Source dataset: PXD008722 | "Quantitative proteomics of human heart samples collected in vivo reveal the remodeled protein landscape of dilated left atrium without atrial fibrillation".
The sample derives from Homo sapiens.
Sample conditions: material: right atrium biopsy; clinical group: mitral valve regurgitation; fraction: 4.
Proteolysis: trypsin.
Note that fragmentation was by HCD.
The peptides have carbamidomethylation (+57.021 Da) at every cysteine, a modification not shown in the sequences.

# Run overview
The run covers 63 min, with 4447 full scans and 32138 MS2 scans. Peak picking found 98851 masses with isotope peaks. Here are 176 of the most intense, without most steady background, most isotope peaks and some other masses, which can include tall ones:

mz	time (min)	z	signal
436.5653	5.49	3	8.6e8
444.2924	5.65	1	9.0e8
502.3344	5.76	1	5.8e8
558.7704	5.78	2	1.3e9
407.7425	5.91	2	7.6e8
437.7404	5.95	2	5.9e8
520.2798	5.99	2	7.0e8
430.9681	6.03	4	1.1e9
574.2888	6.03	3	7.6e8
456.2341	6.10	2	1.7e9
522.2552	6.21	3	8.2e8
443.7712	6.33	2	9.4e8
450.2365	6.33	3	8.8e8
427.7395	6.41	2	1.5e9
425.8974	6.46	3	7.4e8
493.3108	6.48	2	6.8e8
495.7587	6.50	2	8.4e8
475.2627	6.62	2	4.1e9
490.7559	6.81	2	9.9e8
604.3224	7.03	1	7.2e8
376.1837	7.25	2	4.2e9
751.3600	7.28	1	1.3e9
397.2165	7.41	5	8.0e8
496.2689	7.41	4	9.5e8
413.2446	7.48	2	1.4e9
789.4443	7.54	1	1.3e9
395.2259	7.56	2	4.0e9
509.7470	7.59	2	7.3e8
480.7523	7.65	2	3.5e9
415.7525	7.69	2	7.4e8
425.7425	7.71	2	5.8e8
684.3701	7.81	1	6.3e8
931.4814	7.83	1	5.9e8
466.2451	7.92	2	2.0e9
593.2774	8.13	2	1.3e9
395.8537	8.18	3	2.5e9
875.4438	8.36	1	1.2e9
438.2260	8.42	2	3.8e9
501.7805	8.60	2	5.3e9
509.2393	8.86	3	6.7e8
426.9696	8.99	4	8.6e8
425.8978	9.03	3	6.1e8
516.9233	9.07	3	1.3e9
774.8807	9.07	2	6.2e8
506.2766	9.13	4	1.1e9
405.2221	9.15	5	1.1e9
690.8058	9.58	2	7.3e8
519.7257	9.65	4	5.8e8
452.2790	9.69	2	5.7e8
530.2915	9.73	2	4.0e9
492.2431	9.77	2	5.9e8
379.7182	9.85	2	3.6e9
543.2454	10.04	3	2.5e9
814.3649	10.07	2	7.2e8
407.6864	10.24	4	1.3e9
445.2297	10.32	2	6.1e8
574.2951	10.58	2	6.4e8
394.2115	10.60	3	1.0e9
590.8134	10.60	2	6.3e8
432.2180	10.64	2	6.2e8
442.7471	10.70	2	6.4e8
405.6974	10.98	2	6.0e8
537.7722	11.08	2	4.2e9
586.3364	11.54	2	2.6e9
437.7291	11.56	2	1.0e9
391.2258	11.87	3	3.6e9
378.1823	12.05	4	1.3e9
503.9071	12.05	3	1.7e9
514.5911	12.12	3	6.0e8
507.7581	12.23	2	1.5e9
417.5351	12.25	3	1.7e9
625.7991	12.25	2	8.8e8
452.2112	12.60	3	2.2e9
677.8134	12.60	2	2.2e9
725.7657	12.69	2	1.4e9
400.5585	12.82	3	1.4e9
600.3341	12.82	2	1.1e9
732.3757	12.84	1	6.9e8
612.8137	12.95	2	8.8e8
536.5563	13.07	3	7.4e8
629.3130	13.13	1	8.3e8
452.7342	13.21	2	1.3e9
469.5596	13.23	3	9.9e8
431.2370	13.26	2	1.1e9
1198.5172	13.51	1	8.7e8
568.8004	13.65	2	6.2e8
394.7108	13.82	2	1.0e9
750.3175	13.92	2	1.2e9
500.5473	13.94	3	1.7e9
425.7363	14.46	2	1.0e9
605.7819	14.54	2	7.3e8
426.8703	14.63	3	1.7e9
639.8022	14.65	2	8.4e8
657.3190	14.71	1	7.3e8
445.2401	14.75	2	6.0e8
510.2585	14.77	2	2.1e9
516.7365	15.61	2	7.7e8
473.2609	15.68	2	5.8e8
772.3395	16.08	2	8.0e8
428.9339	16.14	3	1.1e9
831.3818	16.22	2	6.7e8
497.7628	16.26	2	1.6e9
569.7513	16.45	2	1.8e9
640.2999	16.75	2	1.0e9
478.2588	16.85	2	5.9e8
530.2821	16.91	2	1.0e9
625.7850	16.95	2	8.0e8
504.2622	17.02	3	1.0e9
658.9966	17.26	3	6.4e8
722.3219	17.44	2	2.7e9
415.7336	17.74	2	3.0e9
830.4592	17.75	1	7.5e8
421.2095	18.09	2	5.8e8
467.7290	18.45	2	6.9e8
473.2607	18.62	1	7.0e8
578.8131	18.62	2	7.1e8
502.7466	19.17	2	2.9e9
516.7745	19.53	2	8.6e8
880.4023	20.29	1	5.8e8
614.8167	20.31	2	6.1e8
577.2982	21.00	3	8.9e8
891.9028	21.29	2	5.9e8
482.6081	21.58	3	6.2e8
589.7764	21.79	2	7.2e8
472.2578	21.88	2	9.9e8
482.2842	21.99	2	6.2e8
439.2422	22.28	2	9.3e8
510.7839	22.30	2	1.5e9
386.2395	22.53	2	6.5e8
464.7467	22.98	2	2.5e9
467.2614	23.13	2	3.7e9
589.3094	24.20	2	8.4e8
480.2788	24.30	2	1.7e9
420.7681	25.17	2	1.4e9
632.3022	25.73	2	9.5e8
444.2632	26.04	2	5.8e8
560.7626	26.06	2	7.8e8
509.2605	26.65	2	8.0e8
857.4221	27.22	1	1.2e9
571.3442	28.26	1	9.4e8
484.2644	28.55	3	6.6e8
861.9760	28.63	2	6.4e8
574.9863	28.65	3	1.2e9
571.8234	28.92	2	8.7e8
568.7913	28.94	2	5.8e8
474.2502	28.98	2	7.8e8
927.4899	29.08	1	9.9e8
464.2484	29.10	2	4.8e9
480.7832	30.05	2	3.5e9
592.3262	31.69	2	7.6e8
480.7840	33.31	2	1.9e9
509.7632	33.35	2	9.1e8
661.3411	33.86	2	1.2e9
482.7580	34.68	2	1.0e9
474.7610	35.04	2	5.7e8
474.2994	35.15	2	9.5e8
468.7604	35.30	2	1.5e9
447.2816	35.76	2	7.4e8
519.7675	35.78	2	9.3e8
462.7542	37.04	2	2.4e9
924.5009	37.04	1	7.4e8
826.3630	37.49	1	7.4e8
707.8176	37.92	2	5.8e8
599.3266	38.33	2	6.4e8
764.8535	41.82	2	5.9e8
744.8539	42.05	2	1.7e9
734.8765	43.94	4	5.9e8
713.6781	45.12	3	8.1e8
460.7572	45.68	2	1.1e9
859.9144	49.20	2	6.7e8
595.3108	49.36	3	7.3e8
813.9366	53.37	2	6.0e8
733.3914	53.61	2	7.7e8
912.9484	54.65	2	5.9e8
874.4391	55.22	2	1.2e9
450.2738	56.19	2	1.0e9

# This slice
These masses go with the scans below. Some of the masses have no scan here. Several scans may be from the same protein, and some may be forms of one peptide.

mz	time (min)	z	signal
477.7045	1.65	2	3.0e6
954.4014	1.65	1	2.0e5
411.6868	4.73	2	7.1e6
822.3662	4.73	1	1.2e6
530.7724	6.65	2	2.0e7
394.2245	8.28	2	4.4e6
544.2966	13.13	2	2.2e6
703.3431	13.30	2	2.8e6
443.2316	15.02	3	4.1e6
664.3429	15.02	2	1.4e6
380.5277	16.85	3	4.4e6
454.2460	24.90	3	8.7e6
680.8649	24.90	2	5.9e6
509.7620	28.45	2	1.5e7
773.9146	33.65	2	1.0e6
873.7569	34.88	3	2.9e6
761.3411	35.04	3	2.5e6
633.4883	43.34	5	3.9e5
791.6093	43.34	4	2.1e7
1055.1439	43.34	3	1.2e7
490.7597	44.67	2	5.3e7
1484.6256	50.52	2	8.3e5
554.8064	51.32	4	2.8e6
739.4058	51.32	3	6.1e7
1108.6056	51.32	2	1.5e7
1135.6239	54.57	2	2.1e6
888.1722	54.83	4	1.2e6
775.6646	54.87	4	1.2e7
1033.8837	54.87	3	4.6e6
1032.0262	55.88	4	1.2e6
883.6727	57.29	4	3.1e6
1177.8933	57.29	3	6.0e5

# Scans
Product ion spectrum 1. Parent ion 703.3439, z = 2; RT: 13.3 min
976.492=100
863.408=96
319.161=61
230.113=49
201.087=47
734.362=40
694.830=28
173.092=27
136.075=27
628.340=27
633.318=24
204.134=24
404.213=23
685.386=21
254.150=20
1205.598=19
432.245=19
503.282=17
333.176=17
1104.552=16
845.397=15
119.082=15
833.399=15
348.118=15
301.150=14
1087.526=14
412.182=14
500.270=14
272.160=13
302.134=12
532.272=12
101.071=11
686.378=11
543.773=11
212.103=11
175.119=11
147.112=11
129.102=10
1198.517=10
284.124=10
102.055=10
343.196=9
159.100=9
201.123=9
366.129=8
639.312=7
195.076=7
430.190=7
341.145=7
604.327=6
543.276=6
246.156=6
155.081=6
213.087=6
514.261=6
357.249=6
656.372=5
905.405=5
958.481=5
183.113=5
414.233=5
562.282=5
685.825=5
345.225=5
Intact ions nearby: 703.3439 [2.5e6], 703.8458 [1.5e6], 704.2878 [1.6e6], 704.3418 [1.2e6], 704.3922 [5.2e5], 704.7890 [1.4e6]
Best candidate: AETQLETTQAGEK [0.99]
From: Alpha-protein kinase 3 (ALPK3, Q96L96)
Peak annotations:
- 101.071: imm Q
- 102.055: imm E
- 129.102: y1-18
- 147.112: y1
- 173.092: a2
- 201.087: b2
- 212.103: int TQ-18
- 230.113: int TQ
- 284.124: b3-18
- 301.150: int TQA
- 302.134: b3
- 333.176: y3
- 343.196: int TQL
- 404.213: y4
- 412.182: b4-18
- 430.190: b4
- 514.261: y5-18
- 532.272: y5
- 543.276: b5
- 543.773: y10-18(2+)
- 633.318: y6
- 694.830: precursor-17(2+)
- 734.362: y7
- 845.397: y8-18
- 863.408: y8
- 958.481: y9-18
- 976.492: y9
- 1087.526: y10-17
- 1104.552: y10
- 1205.598: y11

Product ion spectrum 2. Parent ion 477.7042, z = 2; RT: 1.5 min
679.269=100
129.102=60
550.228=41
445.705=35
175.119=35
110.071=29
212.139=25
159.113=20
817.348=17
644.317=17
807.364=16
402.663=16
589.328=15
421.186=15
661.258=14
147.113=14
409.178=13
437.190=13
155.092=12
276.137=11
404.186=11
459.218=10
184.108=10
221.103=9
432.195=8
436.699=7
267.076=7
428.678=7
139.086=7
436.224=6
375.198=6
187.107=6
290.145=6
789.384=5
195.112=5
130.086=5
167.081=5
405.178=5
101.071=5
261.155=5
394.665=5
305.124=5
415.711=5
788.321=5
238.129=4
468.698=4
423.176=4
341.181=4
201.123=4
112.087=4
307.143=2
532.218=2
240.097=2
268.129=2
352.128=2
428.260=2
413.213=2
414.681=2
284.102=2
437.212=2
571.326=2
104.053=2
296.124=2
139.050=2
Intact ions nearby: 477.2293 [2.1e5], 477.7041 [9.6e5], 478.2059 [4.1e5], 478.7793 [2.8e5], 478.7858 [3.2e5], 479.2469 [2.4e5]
Best candidate: M[Oxidation]KEEMDR [0.99]
From: Tumor susceptibility gene 101 protein (TSG101, Q99816)
Peak annotations:
- 104.053: imm M
- 112.087: imm R-17
- 175.119: y1
- 212.139: b2-64
- 276.137: b2
- 290.145: y2
- 341.181: b3-64
- 404.186: y6(2+)
- 405.178: b3
- 421.186: y3
- 445.705: precursor-64(2+)
- 468.698: precursor-18(2+)
- 532.218: y4-18
- 550.228: y4
- 661.258: y5-18
- 679.269: y5
- 807.364: y6

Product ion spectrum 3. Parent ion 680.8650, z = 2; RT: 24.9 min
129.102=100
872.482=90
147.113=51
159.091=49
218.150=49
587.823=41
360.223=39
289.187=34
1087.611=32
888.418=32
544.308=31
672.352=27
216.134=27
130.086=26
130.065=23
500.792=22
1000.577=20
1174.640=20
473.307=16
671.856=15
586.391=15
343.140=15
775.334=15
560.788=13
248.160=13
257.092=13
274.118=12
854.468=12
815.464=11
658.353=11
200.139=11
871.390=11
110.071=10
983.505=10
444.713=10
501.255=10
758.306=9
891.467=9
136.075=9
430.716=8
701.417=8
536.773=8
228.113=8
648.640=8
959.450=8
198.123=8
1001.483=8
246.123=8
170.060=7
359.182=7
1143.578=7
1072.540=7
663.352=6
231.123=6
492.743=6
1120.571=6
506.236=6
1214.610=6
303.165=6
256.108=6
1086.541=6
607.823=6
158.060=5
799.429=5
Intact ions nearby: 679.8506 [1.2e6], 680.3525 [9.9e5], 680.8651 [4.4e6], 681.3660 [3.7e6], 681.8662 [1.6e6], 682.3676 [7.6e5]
Best candidate: WSSKGNDIIAAAK [0.99]
From: Vinculin (VCL, P18206)
Peak annotations:
- 129.102: y1-18
- 130.086: y1-17
- 147.113: y1
- 159.091: imm W
- 198.123: int SK-18
- 200.139: y2-18
- 216.134: int SK
- 218.150: y2
- 246.123: a2
- 256.108: b2-18
- 274.118: b2
- 289.187: y3
- 303.165: int SSK
- 343.140: b3-18
- 360.223: y4
- 444.713: b8(2+)
- 473.307: y5
- 492.743: b9-17(2+)
- 500.792: y10(2+)
- 501.255: b9(2+)
- 536.773: b10(2+)
- 544.308: y11(2+)
- 586.391: y6
- 587.823: y12(2+)
- 671.856: precursor-18(2+)
- 672.352: precursor-17(2+)
- 701.417: y7
- 758.306: b7-17
- 775.334: b7
- 815.464: y8
- 854.468: y9-18
- 871.390: b8-17
- 872.482: y9
- 888.418: b8
- 1000.577: y10
- 1072.540: b10
- 1087.611: y11
- 1143.578: b11
- 1174.640: y12
- 1214.610: b12

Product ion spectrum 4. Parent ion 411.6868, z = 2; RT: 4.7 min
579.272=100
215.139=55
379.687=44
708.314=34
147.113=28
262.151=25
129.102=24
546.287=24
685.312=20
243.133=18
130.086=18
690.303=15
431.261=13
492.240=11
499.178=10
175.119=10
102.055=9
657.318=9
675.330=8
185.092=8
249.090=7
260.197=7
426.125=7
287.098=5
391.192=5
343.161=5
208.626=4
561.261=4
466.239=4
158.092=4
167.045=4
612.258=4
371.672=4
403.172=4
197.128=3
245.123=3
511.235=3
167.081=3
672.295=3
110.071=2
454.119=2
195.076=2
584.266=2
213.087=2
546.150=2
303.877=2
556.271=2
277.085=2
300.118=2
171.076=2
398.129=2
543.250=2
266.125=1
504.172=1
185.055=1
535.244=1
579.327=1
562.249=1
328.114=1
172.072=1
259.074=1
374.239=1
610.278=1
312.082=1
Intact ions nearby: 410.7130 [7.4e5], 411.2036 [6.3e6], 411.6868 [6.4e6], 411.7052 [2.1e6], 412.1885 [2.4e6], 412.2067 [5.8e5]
Best candidate: M[Oxidation]EDGNIK [0.99]
From: Integrin alpha-1 (ITGA1, P56199)
Peak annotations:
- 102.055: imm E
- 129.102: y1-18
- 130.086: y1-17
- 147.113: y1
- 213.087: b2-64
- 249.090: a2
- 259.074: b2-18
- 260.197: y2
- 277.085: b2
- 287.098: int DGN
- 328.114: b3-64
- 374.239: y3
- 379.687: precursor-64(2+)
- 403.172: precursor-17(2+)
- 431.261: y4
- 499.178: b5-64
- 546.150: b5-17
- 546.287: y5
- 612.258: b6-64
- 657.318: y6-18
- 675.330: y6

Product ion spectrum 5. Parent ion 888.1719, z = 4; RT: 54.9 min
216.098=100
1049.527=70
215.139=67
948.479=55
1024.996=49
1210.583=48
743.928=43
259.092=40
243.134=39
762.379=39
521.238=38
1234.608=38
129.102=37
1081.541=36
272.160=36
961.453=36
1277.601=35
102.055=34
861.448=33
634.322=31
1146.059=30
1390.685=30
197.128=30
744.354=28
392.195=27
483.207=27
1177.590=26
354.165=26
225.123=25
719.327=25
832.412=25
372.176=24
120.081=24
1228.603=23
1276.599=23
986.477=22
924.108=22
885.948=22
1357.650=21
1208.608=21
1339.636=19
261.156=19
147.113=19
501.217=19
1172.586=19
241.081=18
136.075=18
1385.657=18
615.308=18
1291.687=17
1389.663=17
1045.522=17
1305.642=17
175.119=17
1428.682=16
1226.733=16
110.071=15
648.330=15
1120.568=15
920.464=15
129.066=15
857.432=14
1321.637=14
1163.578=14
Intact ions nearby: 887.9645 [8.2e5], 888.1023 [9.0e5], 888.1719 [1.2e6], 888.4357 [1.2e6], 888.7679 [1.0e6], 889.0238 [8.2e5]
Best candidate: TNISDEESEQATEMLVHNAQNLM[Oxidation]QSVKETVR isolated at M+2 [0.55]
From: Vinculin (VCL, P18206), if the peptide is right
Peak annotations:
- 102.055: imm E
- 110.071: imm H
- 175.119: y1
- 216.098: b2
- 885.948: y15(2+)
- 1163.578: y20-18(2+)
- 1172.586: y20(2+)

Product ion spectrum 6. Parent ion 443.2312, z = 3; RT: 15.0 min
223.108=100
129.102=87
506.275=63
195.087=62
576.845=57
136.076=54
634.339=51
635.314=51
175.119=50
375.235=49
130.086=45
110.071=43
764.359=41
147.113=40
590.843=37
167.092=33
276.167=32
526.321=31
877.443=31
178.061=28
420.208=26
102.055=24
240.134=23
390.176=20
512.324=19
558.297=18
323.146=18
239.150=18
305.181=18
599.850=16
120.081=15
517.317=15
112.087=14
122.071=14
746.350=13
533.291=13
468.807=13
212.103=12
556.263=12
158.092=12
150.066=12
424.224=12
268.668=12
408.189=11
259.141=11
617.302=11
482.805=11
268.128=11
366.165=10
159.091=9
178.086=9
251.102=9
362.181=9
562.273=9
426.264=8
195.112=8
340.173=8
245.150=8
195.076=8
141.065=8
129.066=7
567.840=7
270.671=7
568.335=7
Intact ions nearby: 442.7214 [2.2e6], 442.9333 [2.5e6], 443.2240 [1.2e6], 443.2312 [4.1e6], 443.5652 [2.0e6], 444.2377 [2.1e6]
Best candidate: GHQKLEEMVTR [0.99]
From: Tumor susceptibility gene 101 protein (TSG101, Q99816)
Peak annotations:
- 102.055: imm E
- 110.071: imm H
- 112.087: imm R-17
- 158.092: y1-17
- 167.092: a2
- 175.119: y1
- 195.087: b2
- 259.141: y2-17
- 276.167: y2
- 323.146: b3
- 375.235: y3
- 424.224: y10(3+)
- 506.275: y4
- 558.297: y9-18(2+)
- 617.302: y5-18
- 635.314: y5
- 746.350: y6-18
- 764.359: y6
- 877.443: y7

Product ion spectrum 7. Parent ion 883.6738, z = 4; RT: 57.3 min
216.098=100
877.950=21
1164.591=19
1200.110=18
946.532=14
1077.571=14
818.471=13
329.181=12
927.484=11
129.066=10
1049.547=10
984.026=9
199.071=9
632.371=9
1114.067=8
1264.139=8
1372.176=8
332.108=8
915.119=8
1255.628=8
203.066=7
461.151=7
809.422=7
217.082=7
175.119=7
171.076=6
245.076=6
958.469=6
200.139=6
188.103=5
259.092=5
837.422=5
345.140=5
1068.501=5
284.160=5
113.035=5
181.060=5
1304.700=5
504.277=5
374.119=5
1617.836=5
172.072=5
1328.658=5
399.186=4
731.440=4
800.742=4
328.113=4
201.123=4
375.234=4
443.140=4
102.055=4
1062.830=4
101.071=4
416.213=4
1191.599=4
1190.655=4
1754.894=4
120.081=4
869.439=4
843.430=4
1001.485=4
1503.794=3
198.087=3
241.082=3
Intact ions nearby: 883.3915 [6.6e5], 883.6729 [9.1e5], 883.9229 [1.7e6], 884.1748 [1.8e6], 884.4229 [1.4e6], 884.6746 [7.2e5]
Best candidate: TNISDEESEQATEMLVHNAQNLMQSVKETVR [0.99]
From: Vinculin (VCL, P18206)
Peak annotations:
- 101.071: imm Q
- 102.055: imm E
- 175.119: y1
- 188.103: a2
- 198.087: b2-18
- 199.071: b2-17
- 201.123: int IS
- 203.066: int SD
- 216.098: b2
- 217.082: int ES
- 241.082: int EE-18
- 245.076: int DE
- 259.092: int EE
- 329.181: b3
- 332.108: int SDE
- 345.140: int SEQ
- 374.119: int DEE
- 375.234: y3
- 399.186: b4-17
- 416.213: b4
- 461.151: int SDEE
- 504.277: y4
- 632.371: y5
- 731.440: y6
- 809.422: y14(2+)
- 818.471: y7
- 869.439: y15-17(2+)
- 877.950: y15(2+)
- 915.119: y24(3+)
- 927.484: y16(2+)
- 946.532: y8
- 984.026: y17(2+)
- 1049.547: y18(2+)
- 1068.501: y28(3+)
- 1077.571: y9
- 1114.067: y19(2+)
- 1164.591: y20(2+)
- 1190.655: y10
- 1191.599: y21-17(2+)
- 1200.110: y21(2+)
- 1255.628: y22-17(2+)
- 1264.139: y22(2+)
- 1304.700: y11
- 1328.658: y23(2+)
- 1372.176: y24(2+)
- 1503.794: y13
- 1617.836: y14
- 1754.894: y15

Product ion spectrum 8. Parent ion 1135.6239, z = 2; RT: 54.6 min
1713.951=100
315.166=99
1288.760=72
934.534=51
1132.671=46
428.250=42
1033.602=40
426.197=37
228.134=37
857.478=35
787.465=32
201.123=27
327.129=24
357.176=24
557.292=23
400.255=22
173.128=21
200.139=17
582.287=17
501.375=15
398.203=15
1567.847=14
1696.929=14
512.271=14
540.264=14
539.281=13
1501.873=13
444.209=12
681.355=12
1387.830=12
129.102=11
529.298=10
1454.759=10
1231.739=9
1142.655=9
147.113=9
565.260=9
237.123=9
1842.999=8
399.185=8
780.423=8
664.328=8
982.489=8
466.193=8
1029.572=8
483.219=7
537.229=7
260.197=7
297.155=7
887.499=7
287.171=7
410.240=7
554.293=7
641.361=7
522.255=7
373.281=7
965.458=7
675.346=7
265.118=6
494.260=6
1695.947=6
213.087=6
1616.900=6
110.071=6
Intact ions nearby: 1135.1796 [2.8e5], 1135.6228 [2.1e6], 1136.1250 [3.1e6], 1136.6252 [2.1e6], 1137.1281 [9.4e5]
Best candidate: SLNLEPDNVGVVVFGNDKLIK [0.99]
From: ATP synthase F(1) complex subunit alpha, mitochondrial (ATP5F1A, P25705)
Peak annotations:
- 129.102: y1-18
- 147.113: y1
- 173.128: a2
- 200.139: int LN-28
- 201.123: b2
- 213.087: int PD
- 228.134: int LN
- 260.197: y2
- 287.171: a3
- 297.155: b3-18
- 315.166: b3
- 327.129: int PDN
- 357.176: int NLE
- 373.281: y3
- 400.255: a4
- 410.240: b4-18
- 426.197: int PDNV
- 428.250: b4
- 483.219: int PDNVG
- 501.375: y4
- 529.298: a5
- 539.281: b5-18
- 540.264: b5-17
- 557.292: b5
- 582.287: int PDNVGV
- 787.465: y7
- 857.478: y16(2+)
- 934.534: y8
- 965.458: b9-17
- 982.489: b9
- 1033.602: y9
- 1132.671: y10
- 1231.739: y11
- 1288.760: y12
- 1387.830: y13
- 1501.873: y14
- 1616.900: y15
- 1695.947: y16-18
- 1696.929: y16-17
- 1713.951: y16
- 1842.999: y17

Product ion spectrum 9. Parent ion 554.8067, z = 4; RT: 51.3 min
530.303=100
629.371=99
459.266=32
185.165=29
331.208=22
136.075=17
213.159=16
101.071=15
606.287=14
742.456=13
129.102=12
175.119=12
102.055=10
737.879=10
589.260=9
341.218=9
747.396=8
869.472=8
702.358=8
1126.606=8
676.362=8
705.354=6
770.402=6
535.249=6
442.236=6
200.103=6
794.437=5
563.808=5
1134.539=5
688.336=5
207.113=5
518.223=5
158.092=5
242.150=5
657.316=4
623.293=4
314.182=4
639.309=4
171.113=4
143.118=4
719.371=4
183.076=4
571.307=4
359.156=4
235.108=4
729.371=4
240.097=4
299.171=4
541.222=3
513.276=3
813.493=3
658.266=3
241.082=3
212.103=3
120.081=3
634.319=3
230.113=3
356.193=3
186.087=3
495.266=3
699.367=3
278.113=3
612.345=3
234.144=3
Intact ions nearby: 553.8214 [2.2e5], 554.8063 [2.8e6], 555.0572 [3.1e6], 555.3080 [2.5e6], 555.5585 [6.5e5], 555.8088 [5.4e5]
Best candidate: VLQTEQAVKEYNALVAQGVR [0.99]
From: Mth938 domain-containing protein (AAMDC, Q9H7C9)
Peak annotations:
- 101.071: imm Q
- 102.055: imm E
- 136.075: imm Y
- 143.118: int AV-28
- 158.092: y1-17
- 171.113: int AV
- 175.119: y1
- 185.165: a2
- 186.087: int NA
- 200.103: int QA
- 212.103: int QT-18
- 213.159: b2
- 230.113: int QT
- 242.150: int LQ
- 278.113: int YN
- 299.171: int QAV
- 314.182: y3-17
- 331.208: y3
- 341.218: b3
- 356.193: int VAQG
- 359.156: int QTE
- 442.236: y4-17
- 459.266: y4
- 513.276: y5-17
- 530.303: y5
- 535.249: int KEYN
- 563.808: b10(2+)
- 571.307: b5
- 612.345: y6-17
- 629.371: y6
- 699.367: b6
- 702.358: b12(2+)
- 729.371: b13-17(2+)
- 737.879: b13(2+)
- 742.456: y7
- 770.402: b7
- 813.493: y8
- 869.472: b8
- 1126.606: b10

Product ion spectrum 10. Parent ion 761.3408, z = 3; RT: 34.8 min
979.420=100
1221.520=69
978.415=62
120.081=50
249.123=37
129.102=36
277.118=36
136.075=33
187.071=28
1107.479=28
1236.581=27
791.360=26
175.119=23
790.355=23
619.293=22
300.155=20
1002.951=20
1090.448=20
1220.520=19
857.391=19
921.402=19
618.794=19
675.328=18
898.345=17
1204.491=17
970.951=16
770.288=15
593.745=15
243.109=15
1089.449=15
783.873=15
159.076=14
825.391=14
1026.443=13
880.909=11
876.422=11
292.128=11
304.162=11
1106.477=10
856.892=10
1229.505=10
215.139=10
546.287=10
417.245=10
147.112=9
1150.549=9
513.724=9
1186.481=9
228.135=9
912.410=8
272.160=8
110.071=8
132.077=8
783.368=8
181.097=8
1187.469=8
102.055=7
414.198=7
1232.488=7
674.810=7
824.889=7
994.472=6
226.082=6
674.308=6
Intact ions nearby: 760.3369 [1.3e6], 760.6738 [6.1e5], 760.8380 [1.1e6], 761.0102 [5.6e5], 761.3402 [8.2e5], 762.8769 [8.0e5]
Best candidate: FEYQM[Oxidation]SLEPIKQTCCSSR isolated at M+2 [0.50] or FEYQ[Deamidated]M[Oxidation]SLEPIKQTCCSSR isolated at M+1 [0.40]
The extra dalton could be deamidation or an isotope peak.
From: Integrin alpha-1 (ITGA1, P56199)
Peak annotations (first sequence):
- 102.055: imm E
- 120.081: imm F
- 136.075: imm Y
- 175.119: y1
- 249.123: a2
- 277.118: b2
- 513.724: y8(2+)
- 618.794: y10(2+)
- 619.293: y10(2+) isotope
- 674.308: y11-18(2+)
- 674.810: y11-17(2+)
- 770.288: y6
- 783.368: y13(2+)
- 783.873: y13(2+) isotope
- 824.889: y14-64(2+)
- 825.391: y14-64(2+) isotope
- 856.892: y14(2+)
- 857.391: y14(2+) isotope
- 898.345: y7
- 912.410: y15-17(2+)
- 1026.443: y8
- 1236.581: y10

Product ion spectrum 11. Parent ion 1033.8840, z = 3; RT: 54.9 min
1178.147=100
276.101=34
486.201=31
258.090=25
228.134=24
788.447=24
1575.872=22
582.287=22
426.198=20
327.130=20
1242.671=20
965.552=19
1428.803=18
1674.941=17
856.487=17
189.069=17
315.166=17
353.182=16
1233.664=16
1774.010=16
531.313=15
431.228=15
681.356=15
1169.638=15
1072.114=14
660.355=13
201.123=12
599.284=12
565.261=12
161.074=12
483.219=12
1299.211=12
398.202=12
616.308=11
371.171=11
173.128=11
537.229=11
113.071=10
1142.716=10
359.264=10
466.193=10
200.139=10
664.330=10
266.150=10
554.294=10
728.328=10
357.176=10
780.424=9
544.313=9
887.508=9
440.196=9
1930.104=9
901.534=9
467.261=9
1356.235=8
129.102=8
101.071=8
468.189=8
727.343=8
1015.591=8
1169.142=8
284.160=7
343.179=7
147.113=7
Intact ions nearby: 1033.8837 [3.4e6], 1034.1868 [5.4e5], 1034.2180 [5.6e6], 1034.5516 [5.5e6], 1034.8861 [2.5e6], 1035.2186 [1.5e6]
Best candidate: GMSLNLEPDNVGVVVFGNDKLIKEGDIVK [0.99]
From: ATP synthase F(1) complex subunit alpha, mitochondrial (ATP5F1A, P25705)
Peak annotations:
- 129.102: y1-18
- 147.113: y1
- 161.074: a2
- 173.128: int SL-28
- 189.069: b2
- 200.139: int LN-28
- 201.123: int SL
- 228.134: int LN
- 258.090: b3-18
- 276.101: b3
- 315.166: int SLN
- 327.130: int PDN
- 357.176: int NLE
- 359.264: y3
- 371.171: b4-18
- 426.198: int PDNV
- 483.219: int PDNVG
- 486.201: b5-17
- 531.313: y5
- 582.287: int PDNVGV
- 599.284: b6-17
- 616.308: b6
- 660.355: y6
- 727.343: b7-18
- 728.328: b7-17
- 788.447: y7
- 887.508: y16(2+)
- 901.534: y8
- 965.552: y18(2+)
- 1072.114: y20(2+)
- 1142.716: y10
- 1169.142: y22-18(2+)
- 1169.638: y22-17(2+)
- 1178.147: y22(2+)
- 1233.664: y23-18(2+)
- 1242.671: y23(2+)
- 1299.211: y24(2+)
- 1356.235: y25(2+)
- 1428.803: y13
- 1575.872: y14
- 1674.941: y15
- 1774.010: y16
- 1930.104: y18

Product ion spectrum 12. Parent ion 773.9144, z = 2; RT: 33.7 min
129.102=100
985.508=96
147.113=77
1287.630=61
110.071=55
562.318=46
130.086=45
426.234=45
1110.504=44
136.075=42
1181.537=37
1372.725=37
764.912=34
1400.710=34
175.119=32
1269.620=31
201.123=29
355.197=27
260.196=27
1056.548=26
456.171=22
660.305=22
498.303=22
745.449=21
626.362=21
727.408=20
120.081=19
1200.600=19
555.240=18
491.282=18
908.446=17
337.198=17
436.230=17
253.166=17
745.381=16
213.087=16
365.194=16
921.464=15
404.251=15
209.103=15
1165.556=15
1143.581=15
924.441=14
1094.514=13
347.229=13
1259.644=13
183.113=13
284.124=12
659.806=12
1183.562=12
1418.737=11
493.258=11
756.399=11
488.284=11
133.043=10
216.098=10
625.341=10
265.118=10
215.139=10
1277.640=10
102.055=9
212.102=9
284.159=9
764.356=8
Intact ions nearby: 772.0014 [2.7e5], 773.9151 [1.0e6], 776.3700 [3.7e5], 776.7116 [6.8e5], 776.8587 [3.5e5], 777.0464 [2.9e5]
Best candidate: IRVEQFPDASGSLK [0.99]
From: Alpha-protein kinase 3 (ALPK3, Q96L96)
Peak annotations:
- 102.055: imm E
- 120.081: imm F
- 129.102: y1-18
- 130.086: y1-17
- 147.113: y1
- 183.113: int SL-18
- 201.123: int SL
- 213.087: int PD
- 216.098: int ASG
- 253.166: b2-17
- 260.196: y2
- 284.124: int PDA
- 347.229: y3
- 404.251: y4
- 491.282: y5
- 493.258: b8(2+)
- 498.303: b4
- 562.318: y6
- 626.362: b5
- 756.399: b6-17
- 764.912: precursor-18(2+)
- 921.464: y9
- 985.508: b8
- 1056.548: b9
- 1143.581: b10
- 1200.600: b11
- 1259.644: a12
- 1269.620: b12-18
- 1277.640: y12
- 1287.630: b12
- 1372.725: a13
- 1400.710: b13

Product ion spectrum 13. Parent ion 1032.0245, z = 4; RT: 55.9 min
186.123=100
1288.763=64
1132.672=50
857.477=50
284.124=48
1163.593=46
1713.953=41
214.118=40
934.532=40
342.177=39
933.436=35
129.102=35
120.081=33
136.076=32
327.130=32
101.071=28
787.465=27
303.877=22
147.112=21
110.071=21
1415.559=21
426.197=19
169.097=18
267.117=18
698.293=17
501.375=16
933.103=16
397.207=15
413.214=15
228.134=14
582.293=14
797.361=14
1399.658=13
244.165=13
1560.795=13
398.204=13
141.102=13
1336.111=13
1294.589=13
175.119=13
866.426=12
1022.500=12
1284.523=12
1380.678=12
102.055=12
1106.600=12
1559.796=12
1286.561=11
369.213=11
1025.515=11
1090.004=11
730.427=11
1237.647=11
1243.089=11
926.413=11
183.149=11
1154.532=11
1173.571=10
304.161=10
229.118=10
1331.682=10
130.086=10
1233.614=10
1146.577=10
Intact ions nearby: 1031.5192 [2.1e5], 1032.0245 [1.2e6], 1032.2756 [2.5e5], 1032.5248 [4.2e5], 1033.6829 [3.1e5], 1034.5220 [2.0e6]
Best candidate: NVQAEEMVEFSSGLKGM[Oxidation]SLNLEPDNVGVVVFGNDKLIK isolated at M+2 [0.70] or NVQAEEM[Oxidation]VEFSSGLKGMSLNLEPDNVGVVVFGNDKLIK isolated at M+2 [0.20]
The fragments leave the site open.
From: ATP synthase F(1) complex subunit alpha, mitochondrial (ATP5F1A, P25705)
Peak annotations (first sequence):
- 101.071: imm Q
- 102.055: imm E
- 120.081: imm F
- 129.102: y1-18
- 130.086: y1-17
- 147.112: y1
- 186.123: a2
- 214.118: b2
- 228.134: int VQ
- 229.118: int VE
- 327.130: int PDN
- 342.177: b3
- 413.214: b4
- 426.197: int PDNV
- 501.375: y4
- 787.465: y7
- 857.477: y16(2+)
- 934.532: y8
- 1132.672: y10
- 1237.647: y23(2+)
- 1288.763: y12
- 1713.953: y16

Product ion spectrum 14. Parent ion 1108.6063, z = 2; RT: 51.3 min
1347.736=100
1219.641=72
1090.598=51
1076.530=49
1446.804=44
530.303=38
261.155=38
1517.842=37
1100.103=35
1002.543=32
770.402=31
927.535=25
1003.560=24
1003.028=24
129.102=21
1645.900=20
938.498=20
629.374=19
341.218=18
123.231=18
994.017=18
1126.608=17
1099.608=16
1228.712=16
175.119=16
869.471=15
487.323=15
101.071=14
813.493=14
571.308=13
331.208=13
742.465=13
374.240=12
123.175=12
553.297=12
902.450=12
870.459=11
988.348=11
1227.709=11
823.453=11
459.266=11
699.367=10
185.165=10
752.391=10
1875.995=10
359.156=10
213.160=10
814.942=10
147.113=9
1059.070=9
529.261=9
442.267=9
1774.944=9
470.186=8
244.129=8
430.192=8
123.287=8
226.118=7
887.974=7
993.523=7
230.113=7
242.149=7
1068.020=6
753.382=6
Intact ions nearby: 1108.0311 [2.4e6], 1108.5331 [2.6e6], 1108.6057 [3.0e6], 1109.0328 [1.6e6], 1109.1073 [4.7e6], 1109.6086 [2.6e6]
Same neutral mass as scan 9, in a different charge state and at about the same time. Recurring here: scan 9's b8, b10, y1, y3, y4, y5, y6 and y8.
Best candidate: VLQTEQAVKEYNALVAQGVR [0.99]
From: Mth938 domain-containing protein (AAMDC, Q9H7C9)
Peak annotations:
- 101.071: imm Q
- 175.119: y1
- 185.165: a2
- 213.160: b2
- 230.113: int QT
- 242.149: int LQ
- 331.208: y3
- 341.218: b3
- 359.156: int QTE
- 430.192: int TEQA
- 442.267: b4
- 459.266: y4
- 530.303: y5
- 553.297: b5-18
- 571.308: b5
- 629.374: y6
- 699.367: b6
- 752.391: b7-18
- 753.382: b7-17
- 770.402: b7
- 813.493: y8
- 814.942: y15-17(2+)
- 823.453: y15(2+)
- 869.471: b8
- 887.974: y16(2+)
- 927.535: y9
- 938.498: y17(2+)
- 993.523: y18-18(2+)
- 994.017: y18-17(2+)
- 1059.070: y19(2+)
- 1090.598: y10
- 1099.608: precursor-18(2+)
- 1100.103: precursor-18(2+) isotope
- 1126.608: b10
- 1219.641: y11
- 1347.736: y12
- 1446.804: y13
- 1517.842: y14
- 1645.900: y15
- 1774.944: y16
- 1875.995: y17

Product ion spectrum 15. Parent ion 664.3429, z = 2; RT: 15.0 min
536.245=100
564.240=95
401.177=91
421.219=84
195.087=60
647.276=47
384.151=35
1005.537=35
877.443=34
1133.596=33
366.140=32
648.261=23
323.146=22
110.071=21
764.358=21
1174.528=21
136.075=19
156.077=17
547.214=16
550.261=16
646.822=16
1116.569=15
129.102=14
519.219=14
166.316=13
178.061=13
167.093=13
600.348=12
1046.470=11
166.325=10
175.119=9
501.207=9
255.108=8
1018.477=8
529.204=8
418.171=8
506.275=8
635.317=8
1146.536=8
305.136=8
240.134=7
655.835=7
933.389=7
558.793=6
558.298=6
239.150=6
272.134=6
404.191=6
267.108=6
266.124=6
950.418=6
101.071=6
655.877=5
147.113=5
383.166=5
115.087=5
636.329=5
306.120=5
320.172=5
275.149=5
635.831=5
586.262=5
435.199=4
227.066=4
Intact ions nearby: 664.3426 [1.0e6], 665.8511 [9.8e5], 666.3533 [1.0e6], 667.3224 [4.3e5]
Same neutral mass as scan 6, at another charge and at about the same time. The peaks in common include that scan's b2, b3, y1, y4, y5, y6 and y7.
Best candidate: GHQKLEEMVTR [0.99]
From: Tumor susceptibility gene 101 protein (TSG101, Q99816)
Peak annotations:
- 101.071: imm Q
- 110.071: imm H
- 167.093: a2
- 175.119: y1
- 195.087: b2
- 305.136: b3-18
- 306.120: b3-17
- 323.146: b3
- 506.275: y4
- 558.298: y9-18(2+)
- 558.793: y9-17(2+)
- 635.317: y5
- 635.831: y10(2+)
- 636.329: y10(2+) isotope
- 655.835: precursor-17(2+)
- 764.358: y6
- 877.443: y7
- 1005.537: y8
- 1116.569: y9-17
- 1133.596: y9

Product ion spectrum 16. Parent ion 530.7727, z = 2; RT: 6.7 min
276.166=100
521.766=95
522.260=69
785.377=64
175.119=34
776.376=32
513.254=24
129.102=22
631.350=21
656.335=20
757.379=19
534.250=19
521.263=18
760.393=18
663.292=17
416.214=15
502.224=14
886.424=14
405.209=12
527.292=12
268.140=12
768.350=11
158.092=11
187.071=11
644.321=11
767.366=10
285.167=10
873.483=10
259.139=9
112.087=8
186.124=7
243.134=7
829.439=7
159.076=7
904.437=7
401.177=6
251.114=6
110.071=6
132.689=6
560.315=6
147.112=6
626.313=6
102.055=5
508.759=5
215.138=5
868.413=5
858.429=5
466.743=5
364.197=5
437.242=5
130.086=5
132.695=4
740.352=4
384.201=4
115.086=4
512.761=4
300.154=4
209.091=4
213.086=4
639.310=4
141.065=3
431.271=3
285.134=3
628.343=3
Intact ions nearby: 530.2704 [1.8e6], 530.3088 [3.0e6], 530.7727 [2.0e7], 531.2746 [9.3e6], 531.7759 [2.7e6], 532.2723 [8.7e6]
Best candidate: QRLEEETR [0.99]
From: Peripherin (PRPH, P41219)
Peak annotations:
- 102.055: imm E
- 112.087: imm R-17
- 158.092: y1-17
- 175.119: y1
- 215.138: int LE-28
- 243.134: int LE
- 259.139: y2-17
- 268.140: b2-17
- 276.166: y2
- 285.167: b2
- 405.209: y3
- 466.743: y7(2+)
- 521.766: precursor-18(2+)
- 522.260: precursor-17(2+)
- 527.292: b4
- 534.250: y4
- 628.343: a5
- 639.310: b5-17
- 656.335: b5
- 663.292: y5
- 757.379: a6
- 767.366: b6-18
- 768.350: b6-17
- 776.376: y6
- 785.377: b6
- 858.429: a7
- 868.413: b7-18
- 886.424: b7

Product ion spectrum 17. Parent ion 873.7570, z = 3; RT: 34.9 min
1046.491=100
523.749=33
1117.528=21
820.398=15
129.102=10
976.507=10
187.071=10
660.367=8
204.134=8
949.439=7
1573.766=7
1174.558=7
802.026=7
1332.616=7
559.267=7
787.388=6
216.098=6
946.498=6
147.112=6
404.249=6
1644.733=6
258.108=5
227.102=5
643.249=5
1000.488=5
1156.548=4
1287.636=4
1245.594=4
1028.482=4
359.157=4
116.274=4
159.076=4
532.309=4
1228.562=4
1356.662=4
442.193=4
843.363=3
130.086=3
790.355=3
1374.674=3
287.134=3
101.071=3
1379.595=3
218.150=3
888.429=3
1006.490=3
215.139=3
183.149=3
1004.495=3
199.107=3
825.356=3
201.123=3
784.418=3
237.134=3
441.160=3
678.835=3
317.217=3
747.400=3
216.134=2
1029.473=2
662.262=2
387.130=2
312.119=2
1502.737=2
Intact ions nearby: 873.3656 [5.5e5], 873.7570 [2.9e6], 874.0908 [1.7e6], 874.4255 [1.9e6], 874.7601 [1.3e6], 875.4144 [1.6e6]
Best candidate: GEATTDSKPISSLSQAPECGAQSLGK [0.99]
From: Alpha-protein kinase 3 (ALPK3, Q96L96)
Peak annotations:
- 101.071: imm Q
- 129.102: y1-18
- 130.086: y1-17
- 147.112: y1
- 159.076: a2
- 187.071: b2
- 199.107: int PE-28
- 201.123: int IS
- 204.134: y2
- 216.098: int SQ
- 216.134: int SK
- 227.102: int PE
- 258.108: b3
- 287.134: int SQA
- 317.217: y3
- 359.157: b4
- 387.130: int PEC
- 404.249: y4
- 442.193: b5-18
- 523.749: y10(2+)
- 532.309: y5
- 559.267: y11(2+)
- 643.249: int PECGAQ
- 660.367: y7
- 662.262: b7
- 678.835: b14-18(2+)
- 787.388: b16(2+)
- 790.355: b8
- 820.398: y8
- 949.439: y9
- 1000.488: b10
- 1028.482: y10-18
- 1029.473: y10-17
- 1046.491: y10
- 1117.528: y11
- 1156.548: b12-18
- 1174.558: b12
- 1228.562: y12-17
- 1245.594: y12
- 1287.636: b13
- 1332.616: y13
- 1356.662: b14-18
- 1374.674: b14
- 1502.737: b15
- 1573.766: b16

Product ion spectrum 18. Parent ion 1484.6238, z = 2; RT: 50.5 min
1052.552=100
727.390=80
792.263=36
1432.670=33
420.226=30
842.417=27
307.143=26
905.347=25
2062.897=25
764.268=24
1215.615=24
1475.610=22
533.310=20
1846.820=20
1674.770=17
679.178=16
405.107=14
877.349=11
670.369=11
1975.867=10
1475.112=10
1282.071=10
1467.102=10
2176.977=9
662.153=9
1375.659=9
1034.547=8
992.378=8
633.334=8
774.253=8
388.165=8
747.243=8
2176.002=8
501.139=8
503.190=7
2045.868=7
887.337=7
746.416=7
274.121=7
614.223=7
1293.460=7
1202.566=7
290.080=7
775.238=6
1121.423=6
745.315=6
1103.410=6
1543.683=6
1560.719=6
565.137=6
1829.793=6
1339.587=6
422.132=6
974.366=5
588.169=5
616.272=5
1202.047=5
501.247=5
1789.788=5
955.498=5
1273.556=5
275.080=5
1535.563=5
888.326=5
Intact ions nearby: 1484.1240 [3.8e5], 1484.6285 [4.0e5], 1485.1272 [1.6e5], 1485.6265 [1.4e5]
Best candidate: CEDCGGLLSEGDNQGCYPLDGHILCK isolated at M+1 [0.99]
From: Lipoma-preferred partner (LPP, Q93052)
Peak annotations:
- 274.121: int LC
- 275.080: int CGG
- 290.080: b2
- 307.143: y2
- 388.165: int CGGL
- 405.107: b3
- 420.226: y3
- 533.310: y4
- 565.137: b4
- 633.334: int PLDGHI
- 670.369: y5
- 679.178: b6
- 727.390: y6
- 764.268: a7
- 774.253: b7-18
- 792.263: b7
- 842.417: y7
- 877.349: a8
- 887.337: b8-18
- 905.347: b8
- 955.498: y8
- 974.366: b9-18
- 992.378: b9
- 1034.547: y9-18
- 1052.552: y9
- 1103.410: b10-18
- 1121.423: b10
- 1202.047: y22(2+)
- 1215.615: y10
- 1273.556: y23-17(2+)
- 1282.071: y23(2+)
- 1293.460: b12
- 1339.587: y24(2+)
- 1375.659: y11
- 1432.670: y12
- 1475.112: precursor-18(2+)
- 1475.610: precursor-17(2+)
- 1535.563: b14
- 1560.719: y13
- 1674.770: y14
- 1789.788: y15
- 1829.793: y16-17
- 1846.820: y16
- 1975.867: y17
- 2045.868: y18-17
- 2062.897: y18

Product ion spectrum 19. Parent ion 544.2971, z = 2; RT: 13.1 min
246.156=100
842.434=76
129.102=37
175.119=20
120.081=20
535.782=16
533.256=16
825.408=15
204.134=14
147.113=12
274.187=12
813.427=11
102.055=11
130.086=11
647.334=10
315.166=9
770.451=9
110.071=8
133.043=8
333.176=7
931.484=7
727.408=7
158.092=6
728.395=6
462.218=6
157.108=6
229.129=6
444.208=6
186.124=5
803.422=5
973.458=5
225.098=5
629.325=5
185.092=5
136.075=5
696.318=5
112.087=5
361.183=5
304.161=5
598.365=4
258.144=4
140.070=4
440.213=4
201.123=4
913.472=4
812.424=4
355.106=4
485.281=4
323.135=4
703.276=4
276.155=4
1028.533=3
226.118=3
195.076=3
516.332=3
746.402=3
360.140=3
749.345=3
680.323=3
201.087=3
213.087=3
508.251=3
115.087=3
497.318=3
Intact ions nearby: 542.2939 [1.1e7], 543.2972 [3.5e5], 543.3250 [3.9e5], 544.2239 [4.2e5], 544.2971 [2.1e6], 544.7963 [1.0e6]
Best candidate: RQSLIEDAR [0.99]
From: Tyrosine 3-monooxygenase (TH, P07101)
Peak annotations:
- 102.055: imm E
- 112.087: imm R-17
- 157.108: y1-18
- 158.092: y1-17
- 175.119: y1
- 201.123: int SL
- 229.129: y2-17
- 246.156: y2
- 361.183: y3
- 485.281: b4
- 535.782: precursor-17(2+)
- 598.365: b5
- 727.408: b6
- 803.422: y7
- 825.408: b7-17
- 842.434: b7
- 913.472: b8
- 931.484: y8

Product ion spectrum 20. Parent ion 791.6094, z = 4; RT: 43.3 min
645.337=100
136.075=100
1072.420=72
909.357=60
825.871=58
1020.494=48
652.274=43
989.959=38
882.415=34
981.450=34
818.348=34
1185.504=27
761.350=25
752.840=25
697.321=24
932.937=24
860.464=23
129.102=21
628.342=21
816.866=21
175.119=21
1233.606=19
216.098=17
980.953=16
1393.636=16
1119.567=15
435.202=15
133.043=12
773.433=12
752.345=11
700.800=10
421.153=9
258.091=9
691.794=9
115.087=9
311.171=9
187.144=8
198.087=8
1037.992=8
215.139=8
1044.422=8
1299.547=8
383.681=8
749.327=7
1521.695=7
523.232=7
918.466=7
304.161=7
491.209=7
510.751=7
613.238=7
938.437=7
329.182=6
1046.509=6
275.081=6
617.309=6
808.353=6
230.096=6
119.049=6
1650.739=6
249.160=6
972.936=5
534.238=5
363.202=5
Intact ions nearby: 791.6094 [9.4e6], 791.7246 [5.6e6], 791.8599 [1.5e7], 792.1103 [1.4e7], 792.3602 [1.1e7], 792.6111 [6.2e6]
Best candidate: KAYCEPCYINTLEQCNVCSKPIMER [0.99]
From: Lipoma-preferred partner (LPP, Q93052)
Peak annotations:
- 133.043: imm C(cam)
- 136.075: imm Y
- 175.119: y1
- 187.144: int TL-28
- 198.087: int NT-18
- 215.139: int TL
- 216.098: int NT
- 230.096: int PC-28
- 258.091: int PC
- 275.081: int CN
- 304.161: y2
- 311.171: int INT-18
- 329.182: int INT
- 363.202: b3
- 421.153: int PCY
- 435.202: y3
- 510.751: y8(2+)
- 523.232: b4
- 534.238: int PCYI
- 617.309: y10(2+)
- 645.337: y5
- 652.274: b5
- 691.794: b11-18(2+)
- 697.321: y11(2+)
- 700.800: b11(2+)
- 749.327: b6
- 752.840: y12-17(2+)
- 761.350: y12(2+)
- 773.433: y6
- 816.866: y13-18(2+)
- 825.871: y13(2+)
- 860.464: y7
- 882.415: y14(2+)
- 909.357: b7
- 932.937: y15(2+)
- 980.953: y16-18(2+)
- 981.450: y16-17(2+)
- 989.959: y16(2+)
- 1020.494: y8
- 1037.992: y17-17(2+)
- 1044.422: a8
- 1046.509: y17(2+)
- 1072.420: b8
- 1119.567: y9
- 1185.504: b9
- 1233.606: y10
- 1299.547: b10
- 1393.636: y11
- 1521.695: y12
- 1650.739: y13

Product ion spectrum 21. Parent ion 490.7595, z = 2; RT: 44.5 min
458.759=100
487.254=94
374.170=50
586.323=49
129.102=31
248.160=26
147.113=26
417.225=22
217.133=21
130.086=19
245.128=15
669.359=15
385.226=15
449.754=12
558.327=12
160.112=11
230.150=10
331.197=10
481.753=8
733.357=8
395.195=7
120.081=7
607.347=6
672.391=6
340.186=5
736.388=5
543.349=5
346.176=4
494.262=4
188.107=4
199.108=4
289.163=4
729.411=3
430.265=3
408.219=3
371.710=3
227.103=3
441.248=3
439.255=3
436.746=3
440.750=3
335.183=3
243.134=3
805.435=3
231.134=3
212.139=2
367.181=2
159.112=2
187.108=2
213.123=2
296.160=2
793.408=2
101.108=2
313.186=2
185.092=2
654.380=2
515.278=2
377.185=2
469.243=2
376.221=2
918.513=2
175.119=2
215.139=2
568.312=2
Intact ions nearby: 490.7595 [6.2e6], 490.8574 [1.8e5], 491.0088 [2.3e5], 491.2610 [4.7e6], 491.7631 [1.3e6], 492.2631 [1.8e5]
Best candidate: KEEKAM[Oxidation]TK [0.55] or KEEKATM[Oxidation]K [0.10]
The order of two neighbouring residues is in doubt.
Peak annotations (first sequence):
- 101.108: a1
- 129.102: y1-18
- 130.086: y1-17
- 147.113: y1
- 230.150: a2
- 231.134: y2-17
- 248.160: y2
- 331.197: y3-64
- 367.181: b6(2+)
- 377.185: y3-18
- 395.195: y3
- 458.759: precursor-64(2+)
- 481.753: precursor-18(2+)
- 515.278: b4
- 558.327: a5
- 568.312: b5-18
- 586.323: b5
- 669.359: b6-64
- 733.357: b6

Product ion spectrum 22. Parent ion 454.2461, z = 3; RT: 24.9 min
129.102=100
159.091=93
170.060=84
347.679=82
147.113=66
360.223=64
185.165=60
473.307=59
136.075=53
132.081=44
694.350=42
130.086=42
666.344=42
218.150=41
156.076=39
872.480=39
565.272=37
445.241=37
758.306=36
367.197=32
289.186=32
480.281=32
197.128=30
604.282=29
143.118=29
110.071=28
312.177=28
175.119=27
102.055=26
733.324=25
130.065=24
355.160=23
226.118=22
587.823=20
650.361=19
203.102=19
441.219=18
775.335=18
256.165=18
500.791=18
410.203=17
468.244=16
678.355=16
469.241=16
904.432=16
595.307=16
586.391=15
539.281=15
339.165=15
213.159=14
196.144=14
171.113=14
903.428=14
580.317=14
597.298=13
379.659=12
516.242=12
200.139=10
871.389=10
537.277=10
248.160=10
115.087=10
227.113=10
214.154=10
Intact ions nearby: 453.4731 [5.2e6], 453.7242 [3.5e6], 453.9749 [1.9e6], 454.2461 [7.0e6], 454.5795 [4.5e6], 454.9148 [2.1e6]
Same neutral mass as scan 3, in a different charge state and at about the same time. Recurring here: scan 3's y2, y3, y4, y5, y6, y9, y10(2+) and y12(2+).
Best candidate: WSSKGNDIIAAAK [0.99]
From: Vinculin (VCL, P18206)
Peak annotations:
- 129.102: y1-18
- 130.086: y1-17
- 147.113: y1
- 159.091: imm W
- 200.139: y2-18
- 218.150: y2
- 256.165: int IAA
- 289.186: y3
- 360.223: y4
- 379.659: b7-17(2+)
- 473.307: y5
- 500.791: y10(2+)
- 586.391: y6
- 587.823: y12(2+)
- 758.306: b7-17
- 775.335: b7
- 871.389: b8-17
- 872.480: y9

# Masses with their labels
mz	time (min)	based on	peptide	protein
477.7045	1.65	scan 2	M[Oxidation]KEEMDR	TSG101
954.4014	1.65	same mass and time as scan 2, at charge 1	M[Oxidation]KEEMDR	TSG101
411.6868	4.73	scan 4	M[Oxidation]EDGNIK	ITGA1
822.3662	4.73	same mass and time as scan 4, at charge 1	M[Oxidation]EDGNIK	ITGA1
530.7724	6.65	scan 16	QRLEEETR	PRPH
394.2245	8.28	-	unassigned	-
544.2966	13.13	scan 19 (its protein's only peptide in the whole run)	RQSLIEDAR	TH (rests on one peptide)
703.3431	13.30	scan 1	AETQLETTQAGEK	ALPK3
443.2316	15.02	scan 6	GHQKLEEMVTR	TSG101
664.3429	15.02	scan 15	GHQKLEEMVTR	TSG101
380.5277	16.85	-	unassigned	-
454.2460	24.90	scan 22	WSSKGNDIIAAAK	VCL
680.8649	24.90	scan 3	WSSKGNDIIAAAK	VCL
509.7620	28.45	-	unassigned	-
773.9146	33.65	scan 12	IRVEQFPDASGSLK	ALPK3
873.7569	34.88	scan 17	GEATTDSKPISSLSQAPECGAQSLGK	ALPK3
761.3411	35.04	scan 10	FEYQM[Oxidation]SLEPIKQTCCSSR isolated at M+2 (uncertain)	ITGA1
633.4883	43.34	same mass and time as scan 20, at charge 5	KAYCEPCYINTLEQCNVCSKPIMER	LPP
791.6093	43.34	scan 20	KAYCEPCYINTLEQCNVCSKPIMER	LPP
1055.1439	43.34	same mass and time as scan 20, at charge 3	KAYCEPCYINTLEQCNVCSKPIMER	LPP
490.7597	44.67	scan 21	KEEKAM[Oxidation]TK (uncertain)	-
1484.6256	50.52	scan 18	CEDCGGLLSEGDNQGCYPLDGHILCK isolated at M+1	LPP
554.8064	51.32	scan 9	VLQTEQAVKEYNALVAQGVR	AAMDC
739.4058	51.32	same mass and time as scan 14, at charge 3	VLQTEQAVKEYNALVAQGVR	AAMDC
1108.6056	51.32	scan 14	VLQTEQAVKEYNALVAQGVR	AAMDC
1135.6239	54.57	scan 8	SLNLEPDNVGVVVFGNDKLIK	ATP5F1A
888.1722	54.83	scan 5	TNISDEESEQATEMLVHNAQNLM[Oxidation]QSVKETVR isolated at M+2 (uncertain)	VCL, if the peptide is right
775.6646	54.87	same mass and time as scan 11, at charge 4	GMSLNLEPDNVGVVVFGNDKLIKEGDIVK	ATP5F1A
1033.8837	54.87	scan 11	GMSLNLEPDNVGVVVFGNDKLIKEGDIVK	ATP5F1A
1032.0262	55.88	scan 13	NVQAEEMVEFSSGLKGM[Oxidation]SLNLEPDNVGVVVFGNDKLIK isolated at M+2 (site uncertain)	ATP5F1A
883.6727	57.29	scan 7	TNISDEESEQATEMLVHNAQNLMQSVKETVR	VCL
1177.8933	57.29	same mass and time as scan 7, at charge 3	TNISDEESEQATEMLVHNAQNLMQSVKETVR	VCL

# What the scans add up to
- Scans 1, 12 and 17: 3 peptides of Alpha-protein kinase 3 (ALPK3, Q96L96). These scans cover residues 490-515, 667-679 and 1280-1293 of its 1705 residues.
- Scans 2, 6 and 15: 2 peptides of Tumor susceptibility gene 101 protein (TSG101, Q99816). These scans cover residues 242-248 and 266-276 of its 390 residues.
- Scans 3, 7 and 22: 2 peptides of Vinculin (VCL, P18206). These scans cover residues 980-992 and 1077-1107 of its 1134 residues. Scan 5 may belong here too.
- Scans 4 and 10: 2 peptides of Integrin alpha-1 (ITGA1, P56199). These scans cover residues 470-476 and 536-553 of its 1179 residues.
- Scans 8, 11 and 13: 3 peptides of ATP synthase F(1) complex subunit alpha, mitochondrial (ATP5F1A, P25705). These scans cover residues 89-132 of its 553 residues.
- Scans 18 and 20: 2 peptides of Lipoma-preferred partner (LPP, Q93052). These scans cover residues 462-486 and 569-594 of its 612 residues.